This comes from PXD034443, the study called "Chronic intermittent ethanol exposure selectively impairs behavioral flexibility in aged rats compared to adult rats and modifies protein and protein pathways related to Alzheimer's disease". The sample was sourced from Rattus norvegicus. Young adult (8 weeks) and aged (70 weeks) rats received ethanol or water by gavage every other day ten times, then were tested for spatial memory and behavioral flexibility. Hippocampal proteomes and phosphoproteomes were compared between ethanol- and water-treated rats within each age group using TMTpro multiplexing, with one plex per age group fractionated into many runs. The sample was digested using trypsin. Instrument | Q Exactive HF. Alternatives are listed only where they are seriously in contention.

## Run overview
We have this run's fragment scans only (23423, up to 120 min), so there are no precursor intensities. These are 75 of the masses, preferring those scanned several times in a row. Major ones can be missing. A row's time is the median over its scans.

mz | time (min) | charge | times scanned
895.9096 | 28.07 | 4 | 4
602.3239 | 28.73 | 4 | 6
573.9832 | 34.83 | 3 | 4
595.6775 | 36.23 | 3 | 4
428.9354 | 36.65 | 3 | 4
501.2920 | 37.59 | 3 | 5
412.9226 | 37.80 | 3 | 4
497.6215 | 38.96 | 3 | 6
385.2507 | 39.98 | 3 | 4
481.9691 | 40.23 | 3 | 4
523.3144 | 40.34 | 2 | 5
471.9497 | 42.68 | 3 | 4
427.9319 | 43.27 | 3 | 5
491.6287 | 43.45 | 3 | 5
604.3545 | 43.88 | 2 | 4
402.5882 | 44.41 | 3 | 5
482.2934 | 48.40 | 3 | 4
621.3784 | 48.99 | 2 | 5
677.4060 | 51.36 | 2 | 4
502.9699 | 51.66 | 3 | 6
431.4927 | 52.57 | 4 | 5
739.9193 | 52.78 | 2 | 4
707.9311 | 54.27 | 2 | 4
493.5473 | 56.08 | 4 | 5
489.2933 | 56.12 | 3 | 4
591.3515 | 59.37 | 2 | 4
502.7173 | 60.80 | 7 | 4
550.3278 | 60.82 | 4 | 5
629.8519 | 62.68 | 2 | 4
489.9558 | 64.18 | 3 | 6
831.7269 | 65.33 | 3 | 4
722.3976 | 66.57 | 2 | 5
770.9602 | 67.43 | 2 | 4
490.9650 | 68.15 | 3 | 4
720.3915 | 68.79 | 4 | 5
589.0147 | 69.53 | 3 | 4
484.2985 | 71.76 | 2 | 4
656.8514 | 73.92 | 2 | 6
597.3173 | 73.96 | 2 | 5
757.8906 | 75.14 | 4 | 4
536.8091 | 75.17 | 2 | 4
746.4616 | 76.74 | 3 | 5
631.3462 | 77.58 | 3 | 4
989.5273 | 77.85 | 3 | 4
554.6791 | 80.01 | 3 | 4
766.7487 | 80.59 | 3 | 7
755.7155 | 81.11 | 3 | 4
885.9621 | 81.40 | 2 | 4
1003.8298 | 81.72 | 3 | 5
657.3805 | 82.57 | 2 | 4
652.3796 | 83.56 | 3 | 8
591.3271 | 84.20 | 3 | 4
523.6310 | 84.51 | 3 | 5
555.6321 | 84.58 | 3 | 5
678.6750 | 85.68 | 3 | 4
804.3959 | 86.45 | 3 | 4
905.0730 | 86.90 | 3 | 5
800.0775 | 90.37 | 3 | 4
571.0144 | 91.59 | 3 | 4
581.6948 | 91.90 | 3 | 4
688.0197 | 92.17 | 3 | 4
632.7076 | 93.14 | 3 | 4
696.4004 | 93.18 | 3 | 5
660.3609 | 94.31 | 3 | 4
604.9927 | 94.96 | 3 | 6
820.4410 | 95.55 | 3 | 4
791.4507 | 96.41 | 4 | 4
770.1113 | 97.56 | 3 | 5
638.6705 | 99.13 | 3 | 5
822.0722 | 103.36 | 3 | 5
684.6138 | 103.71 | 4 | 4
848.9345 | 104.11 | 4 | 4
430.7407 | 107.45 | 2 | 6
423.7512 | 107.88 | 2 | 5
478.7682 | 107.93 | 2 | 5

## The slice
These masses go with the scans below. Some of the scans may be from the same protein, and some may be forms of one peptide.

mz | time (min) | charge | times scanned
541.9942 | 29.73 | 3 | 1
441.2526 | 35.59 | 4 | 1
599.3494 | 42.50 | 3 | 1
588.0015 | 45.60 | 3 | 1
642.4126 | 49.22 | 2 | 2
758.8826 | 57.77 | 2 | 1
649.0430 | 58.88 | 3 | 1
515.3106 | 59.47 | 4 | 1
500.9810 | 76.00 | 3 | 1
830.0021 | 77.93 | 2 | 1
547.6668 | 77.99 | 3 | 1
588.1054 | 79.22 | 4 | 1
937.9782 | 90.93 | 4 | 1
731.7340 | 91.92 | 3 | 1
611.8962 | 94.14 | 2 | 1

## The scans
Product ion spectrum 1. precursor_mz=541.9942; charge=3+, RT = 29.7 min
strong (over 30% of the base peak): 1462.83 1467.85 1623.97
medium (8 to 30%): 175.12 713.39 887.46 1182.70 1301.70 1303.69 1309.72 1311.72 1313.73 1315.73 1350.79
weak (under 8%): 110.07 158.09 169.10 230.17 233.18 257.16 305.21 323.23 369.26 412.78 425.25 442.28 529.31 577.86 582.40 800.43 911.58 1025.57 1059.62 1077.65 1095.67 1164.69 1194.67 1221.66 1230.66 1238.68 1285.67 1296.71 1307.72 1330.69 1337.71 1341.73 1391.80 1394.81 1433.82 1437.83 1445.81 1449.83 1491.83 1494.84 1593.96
Candidates:
#1 (tmtpro)-K(tmtpro)SSPSSPAVR (confidence 0.99)
Source protein: Trafficking protein particle complex subunit 14 (Trappc14, A0A0G2KAX2)
Identified fragments:
y1 175.12
y4 442.28
y5 529.31
y7 713.39
y8 800.43
y9 887.46
b1^2 369.26
b2^2 412.78
b3 911.58
b5 1095.67
b6 1182.70
b8 1350.79
y1-NH3 158.09
y2-NH3 257.16
y4-NH3 425.25
b5-H2O 1077.65
b6-H2O 1164.69
precursor 1623.97
cleaved tag 305.21

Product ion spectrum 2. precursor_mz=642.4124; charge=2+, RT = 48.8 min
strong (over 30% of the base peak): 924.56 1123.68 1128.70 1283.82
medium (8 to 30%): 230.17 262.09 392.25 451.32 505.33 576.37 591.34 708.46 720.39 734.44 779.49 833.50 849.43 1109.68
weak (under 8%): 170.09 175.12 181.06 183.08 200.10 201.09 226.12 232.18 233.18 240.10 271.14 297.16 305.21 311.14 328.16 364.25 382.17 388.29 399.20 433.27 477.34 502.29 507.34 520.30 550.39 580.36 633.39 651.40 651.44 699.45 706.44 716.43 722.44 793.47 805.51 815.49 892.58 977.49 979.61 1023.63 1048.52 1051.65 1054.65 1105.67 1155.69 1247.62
Candidates:
#1 (tmtpro)-SIAGTVK(tmtpro) (confidence 0.99)
Source protein: Myelin expression factor 2 (Myef2, A0A0G2K402)
Identified fragments:
y1 451.32
y2 550.39
y3 651.44
y4 708.46
y5 779.49
y6 892.58
b1 392.25
b2 505.33
b3 576.37
b4 633.39
b5 734.44
b6 833.50
b5-H2O 716.43
b6-H2O 815.49
a1 364.25
a2 477.34
a5 706.44
a6 805.51
precursor 1283.82
cleaved tag 305.21

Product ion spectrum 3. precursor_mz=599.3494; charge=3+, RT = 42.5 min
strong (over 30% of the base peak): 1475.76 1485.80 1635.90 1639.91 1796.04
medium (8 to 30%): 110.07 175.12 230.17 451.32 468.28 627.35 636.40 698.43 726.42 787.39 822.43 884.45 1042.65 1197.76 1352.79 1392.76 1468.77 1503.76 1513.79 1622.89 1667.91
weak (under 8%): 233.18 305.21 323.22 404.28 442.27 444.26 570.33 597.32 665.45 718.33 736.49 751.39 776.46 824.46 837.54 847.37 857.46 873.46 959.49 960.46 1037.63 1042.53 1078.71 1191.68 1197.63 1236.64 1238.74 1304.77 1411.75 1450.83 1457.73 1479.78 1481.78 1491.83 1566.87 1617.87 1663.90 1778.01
Candidates:
#1 (tmtpro)-VK(tmtpro)LEC(cam)NPTAR (confidence 0.90)
Source protein: Rap1 GTPase-activating protein (Rap1gap, A0A8I5ZN32)
Identified fragments:
y1 175.12
y4 444.26
y6 718.33
y7 847.37
y8 960.46
y9 1392.76
b1 404.28
b4 1078.71
b5 1238.74
b6 1352.79
precursor 1796.04
cleaved tag 305.21

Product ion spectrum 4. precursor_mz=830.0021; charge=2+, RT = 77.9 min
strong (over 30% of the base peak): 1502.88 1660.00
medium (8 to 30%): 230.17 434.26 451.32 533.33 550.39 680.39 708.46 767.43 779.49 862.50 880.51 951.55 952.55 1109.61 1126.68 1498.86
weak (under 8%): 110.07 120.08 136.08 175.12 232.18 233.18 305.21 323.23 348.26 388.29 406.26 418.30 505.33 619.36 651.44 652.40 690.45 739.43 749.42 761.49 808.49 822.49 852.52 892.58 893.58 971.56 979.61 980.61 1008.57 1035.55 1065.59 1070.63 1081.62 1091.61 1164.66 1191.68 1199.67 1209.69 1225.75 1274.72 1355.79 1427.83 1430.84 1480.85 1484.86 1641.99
Compared with scan 2, the neutral mass is about 375.18 Da heavier. The peaks in common include scan 2's y1, y2, y3, y4, y5 and y6. Moved by the same mass: scan 2's b1 to 767.43 (b4 here), b2 to 880.51 (b5 here), b3 to 951.55 (b6 here), b4 to 1008.57 (b7 here), b5 to 1109.61 (b8 here).
Candidates:
#1 (tmtpro)-EVFSIAGTVK(tmtpro) (confidence 0.99)
Source protein: Myelin expression factor 2 (Myef2, A0A0G2K402)
Identified fragments:
y1 451.32
y2 550.39
y3 651.44
y4 708.46
y5 779.49
y6 892.58
y7 979.61
y8 1126.68
y9 1225.75
b1 434.26
b2 533.33
b3 680.39
b4 767.43
b5 880.51
b6 951.55
b7 1008.57
b8 1109.61
y4-H2O 690.45
y5-H2O 761.49
b4-H2O 749.42
b5-H2O 862.50
b8-H2O 1091.61
a1 406.26
a2 505.33
a3 652.40
a4 739.43
a5 852.52
a8 1081.62
imm. F 120.08
cleaved tag 305.21
y6 iso1 893.58

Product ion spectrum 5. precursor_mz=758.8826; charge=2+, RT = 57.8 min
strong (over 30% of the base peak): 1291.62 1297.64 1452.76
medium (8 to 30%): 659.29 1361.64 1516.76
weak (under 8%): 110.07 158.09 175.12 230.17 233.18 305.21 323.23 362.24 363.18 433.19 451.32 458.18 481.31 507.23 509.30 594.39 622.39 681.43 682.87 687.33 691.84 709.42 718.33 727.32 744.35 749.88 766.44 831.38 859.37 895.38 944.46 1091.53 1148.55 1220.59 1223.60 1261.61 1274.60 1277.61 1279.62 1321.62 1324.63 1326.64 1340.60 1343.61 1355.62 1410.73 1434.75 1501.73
Candidates:
#1 (tmtpro)-GFLSGPM(ox)GSGMR (confidence 0.90)
Source protein: Myelin expression factor 2 (Myef2, A0A0G2K402)
Identified fragments:
y1 175.12
y3 363.18
y5 507.23
y9 895.38
b1 362.24
b2 509.30
b3 622.39
b4 709.42
b5 766.44
y1-NH3 158.09
y4-NH3 433.19
y7-CH4SO 687.33
y8-CH4SO 744.35
y9-CH4SO 831.38
y10-CH4SO 944.46
y11-CH4SO 1091.53
b11-H2O 1324.63
a2 481.31
a3 594.39
a4 681.43
precursor-H2O^2 749.88
precursor 1516.76
cleaved tag 305.21

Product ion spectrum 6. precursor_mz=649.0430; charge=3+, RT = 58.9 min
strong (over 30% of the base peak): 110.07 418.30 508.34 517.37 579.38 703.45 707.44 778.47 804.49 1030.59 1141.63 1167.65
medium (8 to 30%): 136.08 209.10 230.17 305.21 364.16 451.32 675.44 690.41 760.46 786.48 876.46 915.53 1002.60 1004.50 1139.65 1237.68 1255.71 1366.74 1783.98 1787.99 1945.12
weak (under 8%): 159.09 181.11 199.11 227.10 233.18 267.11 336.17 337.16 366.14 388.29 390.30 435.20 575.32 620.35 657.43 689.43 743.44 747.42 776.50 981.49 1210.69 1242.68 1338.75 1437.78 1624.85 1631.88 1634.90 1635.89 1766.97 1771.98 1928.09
Candidates:
#1 (tmtpro)-LVWTPEHAQAGK(tmtpro) (confidence 0.99)
Source protein: Trafficking protein particle complex subunit 14 (Trappc14, A0A0G2KAX2)
Identified fragments:
y1 451.32
y2 508.34
y3 579.38
y4 707.44
y5 778.47
y6 915.53
y8 1141.63
y9 1242.68
b1 418.30
b2 517.37
b3 703.45
b4 804.49
b6 1030.59
b7 1167.65
b9 1366.74
b10 1437.78
y4-H2O 689.43
y4-NH3 690.41
b4-H2O 786.48
b7-H2O^2 575.32
a1 390.30
a4 776.50
a6 1002.60
a7 1139.65
a9 1338.75
precursor 1945.12
HA-CO internal 181.11
TP internal 199.11
HA internal 209.10
PE internal 227.10
EH internal 267.11
HAQ internal 337.16
PEH internal 364.16
PEHA internal 435.20
imm. H 110.07
imm. W 159.09
cleaved tag 305.21

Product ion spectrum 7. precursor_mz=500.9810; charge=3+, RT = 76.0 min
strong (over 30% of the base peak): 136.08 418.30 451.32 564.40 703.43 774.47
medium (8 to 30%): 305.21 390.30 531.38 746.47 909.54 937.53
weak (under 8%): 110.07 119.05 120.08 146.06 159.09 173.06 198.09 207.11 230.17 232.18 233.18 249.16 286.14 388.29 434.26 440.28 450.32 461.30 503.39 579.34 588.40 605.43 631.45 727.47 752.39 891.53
Candidates:
#1 (tmtpro)-IIGDAYLK(tmtpro) (confidence 0.99)
Source protein: Inositol polyphosphate-5-phosphatase F (Inpp5f, A0A8I5ZLP4)
Identified fragments:
y1 451.32
y2 564.40
y3 727.47
b1 418.30
b2 531.38
b3 588.40
b4 703.43
b5 774.47
b6 937.53
a1 390.30
a2 503.39
a5 746.47
a6 909.54
GD internal 173.06
IGD internal 286.14
imm. Y 136.08
cleaved tag 305.21

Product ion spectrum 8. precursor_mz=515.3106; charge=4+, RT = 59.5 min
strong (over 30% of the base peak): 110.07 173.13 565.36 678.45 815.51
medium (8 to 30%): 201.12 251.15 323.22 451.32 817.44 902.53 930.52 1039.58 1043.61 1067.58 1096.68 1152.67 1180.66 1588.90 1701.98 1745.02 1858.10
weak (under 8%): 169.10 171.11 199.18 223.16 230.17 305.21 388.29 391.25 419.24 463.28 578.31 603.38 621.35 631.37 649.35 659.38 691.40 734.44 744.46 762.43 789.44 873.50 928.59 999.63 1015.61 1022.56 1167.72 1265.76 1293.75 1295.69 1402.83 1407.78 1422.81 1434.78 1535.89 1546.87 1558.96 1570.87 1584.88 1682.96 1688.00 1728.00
Candidates:
#1 (tmtpro)-SLLGESAPALHLNK(tmtpro) (confidence 0.98)
Source protein: Arf-GAP domain and FG repeat-containing protein 1 (Agfg1, Q4KLH5)
Identified fragments:
y1 451.32
y2 565.36
y3 678.45
y4 815.51
y5 928.59
y6 999.63
y7 1096.68
y8 1167.72
y11-H2O 1422.81
y12-H2O 1535.89
b6-H2O 873.50
PALH internal 419.24
imm. H 110.07
cleaved tag 305.21

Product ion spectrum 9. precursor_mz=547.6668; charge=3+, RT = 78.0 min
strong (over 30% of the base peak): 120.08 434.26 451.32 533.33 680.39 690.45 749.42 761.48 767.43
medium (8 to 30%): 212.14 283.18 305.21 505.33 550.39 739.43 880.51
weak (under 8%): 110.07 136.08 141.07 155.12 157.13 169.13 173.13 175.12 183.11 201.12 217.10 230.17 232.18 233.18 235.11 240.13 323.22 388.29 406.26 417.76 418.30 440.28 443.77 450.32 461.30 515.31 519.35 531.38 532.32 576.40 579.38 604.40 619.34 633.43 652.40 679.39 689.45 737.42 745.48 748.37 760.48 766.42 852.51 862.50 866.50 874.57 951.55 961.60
Compared with scan 4, this peptide measures about 18.01 Da lighter. The peaks in common include scan 4's b1, b2, b3, b4, b5, b6, y1 and y2. Moved by the same mass: scan 4's y3 to 633.43, y4 to 690.45, y5 to 761.48, y6 to 874.57, y7 to 961.60.
Candidates:
#1 (tmtpro)-EVFSIAGT(-h2o)VK(tmtpro) (confidence 0.90)
Source protein: Myelin expression factor 2 (Myef2, A0A0G2K402)
Identified fragments:
y1 451.32
y2 550.39
y3 633.43
y4 690.45
y5 761.48
y6 874.57
y7 961.60
b1 434.26
b2 533.33
b3 680.39
b4 767.43
b5 880.51
b6 951.55
b2-H2O 515.31
b4-H2O 749.42
b5-H2O 862.50
a1 406.26
a2 505.33
a3 652.40
a4 739.43
a5 852.51
GT(-h2o) internal 141.07
T(-h2o)V-CO internal 155.12
SI-CO internal 173.13
T(-h2o)V internal 183.11
SI internal 201.12
FS-H2O internal 217.10
FS internal 235.11
GT(-h2o)V internal 240.13
imm. F 120.08
cleaved tag 305.21

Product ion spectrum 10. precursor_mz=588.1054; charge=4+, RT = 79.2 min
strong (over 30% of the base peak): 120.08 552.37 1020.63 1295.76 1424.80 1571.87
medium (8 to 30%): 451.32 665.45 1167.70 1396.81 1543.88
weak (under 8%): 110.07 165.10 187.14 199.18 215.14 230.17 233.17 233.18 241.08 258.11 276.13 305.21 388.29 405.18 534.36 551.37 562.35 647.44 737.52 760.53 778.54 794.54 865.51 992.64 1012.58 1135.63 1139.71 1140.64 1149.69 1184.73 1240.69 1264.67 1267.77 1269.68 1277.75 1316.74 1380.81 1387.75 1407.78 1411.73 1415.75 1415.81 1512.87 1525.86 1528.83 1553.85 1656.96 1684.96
Candidates:
#1 (tmtpro)-K(tmtpro)GPEFQEFLLTK(tmtpro) (confidence 0.99)
Source protein: Rap1 GTPase-activating protein (Rap1gap, A0A8I5ZN32)
Identified fragments:
y1 451.32
y2 552.37
y3 665.45
y4 778.54
b1 737.52
b2 794.54
b4 1020.63
b5 1167.70
b6 1295.76
b7 1424.80
b8 1571.87
b9 1684.96
y2-H2O 534.36
y3-H2O 647.44
y4-H2O 760.53
b5-H2O 1149.69
b6-H2O 1277.75
b7-NH3 1407.78
b8-H2O 1553.85
a4 992.64
a5 1139.71
a6 1267.77
a7 1396.81
a8 1543.88
a9 1656.96
LT-CO internal 187.14
LT internal 215.14
QE internal 258.11
FQ internal 276.13
EFQ internal 405.18
imm. F 120.08
cleaved tag 305.21

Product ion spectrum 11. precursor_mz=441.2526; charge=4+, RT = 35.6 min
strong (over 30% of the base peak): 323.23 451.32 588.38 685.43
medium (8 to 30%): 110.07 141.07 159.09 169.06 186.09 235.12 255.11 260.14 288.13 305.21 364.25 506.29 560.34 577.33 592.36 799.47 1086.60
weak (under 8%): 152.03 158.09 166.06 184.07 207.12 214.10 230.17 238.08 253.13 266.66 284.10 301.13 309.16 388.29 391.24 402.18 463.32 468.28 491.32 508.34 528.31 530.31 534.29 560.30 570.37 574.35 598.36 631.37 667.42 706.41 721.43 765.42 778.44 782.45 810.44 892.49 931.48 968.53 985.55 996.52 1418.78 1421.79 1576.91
Candidates:
#1 (tmtpro)-ANSVTWNPHK(tmtpro) (confidence 0.99)
Source protein: Glutamate decarboxylase 2 (Gad2, Q05683) (or a close relative)
Identified fragments:
y1 451.32
y2 588.38
y3 685.43
y4 799.47
y5 985.55
y6 1086.60
b3 577.33
y2-H2O 570.37
y3-H2O 667.42
y4-NH3 782.45
y5-NH3 968.53
b3-NH3 560.30
PH-CO internal 207.12
PH internal 235.12
TW-CO internal 260.14
TW internal 288.13
WN internal 301.13
TWN internal 402.18
imm. H 110.07
imm. W 159.09
cleaved tag 305.21

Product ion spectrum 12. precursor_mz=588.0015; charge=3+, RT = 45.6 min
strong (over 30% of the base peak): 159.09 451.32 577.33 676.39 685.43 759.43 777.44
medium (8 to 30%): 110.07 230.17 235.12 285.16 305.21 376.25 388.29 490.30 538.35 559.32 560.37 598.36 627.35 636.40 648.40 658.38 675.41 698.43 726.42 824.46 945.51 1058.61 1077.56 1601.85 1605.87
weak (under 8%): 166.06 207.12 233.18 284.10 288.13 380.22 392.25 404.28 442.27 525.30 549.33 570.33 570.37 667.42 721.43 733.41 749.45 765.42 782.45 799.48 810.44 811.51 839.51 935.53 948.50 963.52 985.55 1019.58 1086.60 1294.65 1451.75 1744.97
The same neutral mass as scan 11, at another charge, but 10 min later. Shared peaks include scan 11's b3, y1, y3, y4, y5 and y6.
Candidates:
#1 (tmtpro)-ANSVTWNPHK(tmtpro) (confidence 0.99)
Source protein: Glutamate decarboxylase 2 (Gad2, Q05683) (or a close relative)
Identified fragments:
y1 451.32
y3 685.43
y4 799.48
y5 985.55
y6 1086.60
b1 376.25
b2 490.30
b3 577.33
b4 676.39
b5 777.44
b6 963.52
b7 1077.56
y2-H2O 570.37
y3-H2O 667.42
y4-NH3 782.45
b3-H2O 559.32
b4-H2O 658.38
b5-H2O 759.43
b6-H2O 945.51
b9-NH3 1294.65
a3 549.33
a4 648.40
a5 749.45
a6 935.53
PH-CO internal 207.12
PH internal 235.12
TW internal 288.13
imm. H 110.07
imm. W 159.09
cleaved tag 305.21

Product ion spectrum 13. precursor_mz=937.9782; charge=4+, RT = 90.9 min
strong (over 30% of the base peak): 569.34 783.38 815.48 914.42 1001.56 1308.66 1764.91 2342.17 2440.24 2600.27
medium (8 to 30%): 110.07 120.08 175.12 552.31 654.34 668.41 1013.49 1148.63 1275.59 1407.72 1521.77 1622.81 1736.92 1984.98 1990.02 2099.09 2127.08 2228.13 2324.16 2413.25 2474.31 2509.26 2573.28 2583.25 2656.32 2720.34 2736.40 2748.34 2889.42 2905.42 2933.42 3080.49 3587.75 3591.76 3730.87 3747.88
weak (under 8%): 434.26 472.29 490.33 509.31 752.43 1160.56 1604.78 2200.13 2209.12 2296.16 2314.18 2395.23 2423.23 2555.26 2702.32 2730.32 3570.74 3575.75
Candidates:
#1 (tmtpro)-EGYEMVFDGK(tmtpro)PQHTNVC(cam)FWFVPPSLR (confidence 0.99)
Source protein: Glutamate decarboxylase 2 (Gad2, Q05683)
Identified fragments:
y1 175.12
y4 472.29
y5 569.34
y6 668.41
y7 815.48
y8 1001.56
y9 1148.63
y10 1308.66
y11 1407.72
y12 1521.77
y13 1622.81
y16 1984.98
y18 2474.31
y20 2736.40
b1 434.26
b3 654.34
b4 783.38
b5 914.42
b6 1013.49
b7 1160.56
b8 1275.59
b10 1764.91
b12 1990.02
b13 2127.08
b14 2228.13
b15 2342.17
b18 2748.34
y5-NH3 552.31
b15-H2O 2324.16
b16-H2O 2423.23
b17-H2O 2583.25
b18-H2O 2730.32
a10 1736.92
a13 2099.09
a14 2200.13
a15 2314.18
a18 2720.34
GK(tmtpro) internal 490.33
FDGK(tmtpro) internal 752.43
imm. H 110.07
imm. F 120.08

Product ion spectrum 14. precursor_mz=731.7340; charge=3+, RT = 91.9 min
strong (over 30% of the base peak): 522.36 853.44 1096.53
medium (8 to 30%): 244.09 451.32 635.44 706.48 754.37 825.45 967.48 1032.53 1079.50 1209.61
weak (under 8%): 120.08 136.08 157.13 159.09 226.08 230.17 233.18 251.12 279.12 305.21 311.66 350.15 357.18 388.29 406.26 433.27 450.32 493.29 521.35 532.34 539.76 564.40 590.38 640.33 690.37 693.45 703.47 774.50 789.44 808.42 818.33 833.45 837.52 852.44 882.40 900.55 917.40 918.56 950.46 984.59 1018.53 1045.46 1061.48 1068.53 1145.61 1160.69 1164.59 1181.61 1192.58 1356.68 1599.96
Candidates:
#1 (tmtpro)-TSM(ox)NVNEIFMAIAK(tmtpro) (confidence 0.99)
Source protein: a variant or close relative of small monomeric GTPase (Rab5b, F7F3T1)
Identified fragments:
y1 451.32
y2 522.36
y3 635.44
y4 706.48
y5 837.52
y6 984.59
b1 406.26
b2 493.29
b3 640.33
b4 754.37
b5 853.44
b6 967.48
b7 1096.53
b8 1209.61
b9 1356.68
b4-CH4SO 690.37
b5-CH4SO 789.44
b6-NH3 950.46
b7-CH4SO 1032.53
b7-NH3 1079.50
b8-CH4SO 1145.61
b8-NH3 1192.58
a5 825.45
a7 1068.53
a8 1181.61
NE-H2O internal 226.08
NE internal 244.09
FM-CO internal 251.12
FM internal 279.12
FMA internal 350.15
NEI internal 357.18
imm. F 120.08
cleaved tag 305.21

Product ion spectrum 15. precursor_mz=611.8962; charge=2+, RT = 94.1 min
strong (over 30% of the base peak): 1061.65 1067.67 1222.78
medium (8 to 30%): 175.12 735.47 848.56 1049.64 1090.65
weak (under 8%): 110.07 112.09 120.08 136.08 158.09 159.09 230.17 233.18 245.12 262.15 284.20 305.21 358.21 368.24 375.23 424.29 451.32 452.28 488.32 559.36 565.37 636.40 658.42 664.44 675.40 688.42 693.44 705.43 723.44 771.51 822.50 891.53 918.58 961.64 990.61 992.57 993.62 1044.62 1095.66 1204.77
Candidates:
#1 (tmtpro)-FLVALISR (confidence 0.99)
Source protein: Inositol polyphosphate-5-phosphatase F (Inpp5f, A0A8I5ZLP4)
Identified fragments:
y1 175.12
y2 262.15
y3 375.23
y4 488.32
y5 559.36
y6 658.42
y7 771.51
b1 452.28
b2 565.37
b3 664.44
b4 735.47
b5 848.56
b6 961.64
y1-NH3 158.09
y2-NH3 245.12
y3-NH3 358.21
a1 424.29
precursor 1222.78
imm. R-NH3 112.09
imm. F 120.08
cleaved tag 305.21

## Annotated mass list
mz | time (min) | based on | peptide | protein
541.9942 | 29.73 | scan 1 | (tmtpro)-K(tmtpro)SSPSSPAVR | Trappc14
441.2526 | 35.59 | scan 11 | (tmtpro)-ANSVTWNPHK(tmtpro) | Gad2 (or a close relative)
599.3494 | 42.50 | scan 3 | (tmtpro)-VK(tmtpro)LEC(cam)NPTAR | Rap1gap
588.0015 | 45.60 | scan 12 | (tmtpro)-ANSVTWNPHK(tmtpro) | Gad2 (or a close relative)
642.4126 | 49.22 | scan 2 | (tmtpro)-SIAGTVK(tmtpro) | Myef2
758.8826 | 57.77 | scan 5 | (tmtpro)-GFLSGPM(ox)GSGMR | Myef2
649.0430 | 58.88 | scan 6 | (tmtpro)-LVWTPEHAQAGK(tmtpro) | Trappc14
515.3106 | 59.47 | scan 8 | (tmtpro)-SLLGESAPALHLNK(tmtpro) | Agfg1
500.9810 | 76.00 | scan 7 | (tmtpro)-IIGDAYLK(tmtpro) | Inpp5f
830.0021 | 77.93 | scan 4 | (tmtpro)-EVFSIAGTVK(tmtpro) | Myef2
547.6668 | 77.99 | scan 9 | (tmtpro)-EVFSIAGT(-h2o)VK(tmtpro) | Myef2
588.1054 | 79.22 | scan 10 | (tmtpro)-K(tmtpro)GPEFQEFLLTK(tmtpro) | Rap1gap
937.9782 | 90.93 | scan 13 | (tmtpro)-EGYEMVFDGK(tmtpro)PQHTNVC(cam)FWFVPPSLR | Gad2
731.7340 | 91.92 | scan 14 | (tmtpro)-TSM(ox)NVNEIFMAIAK(tmtpro) | a variant or close relative of Rab5b
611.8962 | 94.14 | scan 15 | (tmtpro)-FLVALISR | Inpp5f

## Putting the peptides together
- Scans 1 and 6: 2 peptides of Trafficking protein particle complex subunit 14 (Trappc14, A0A0G2KAX2). These scans cover residues 404-415 and 493-502 of its 580 residues.
- Scans 2, 4, 5 and 9: 3 peptides of Myelin expression factor 2 (Myef2, A0A0G2K402). These scans cover residues 242-251 and 495-506 of its 591 residues.
- Scans 3 and 10: 2 peptides of Rap1 GTPase-activating protein (Rap1gap, A0A8I5ZN32). These scans cover residues 143-152 and 421-432 of its 753 residues.
- Scans 7 and 15: 2 peptides of Inositol polyphosphate-5-phosphatase F (Inpp5f, A0A8I5ZLP4). These scans cover residues 285-292 and 395-402 of its 1140 residues.
- Scans 11, 12 and 13: 2 peptides of Glutamate decarboxylase 2 (Gad2, Q05683). These scans cover residues 387-396 and 489-514 of its 585 residues. 1 of the peptides could also come from a close relative.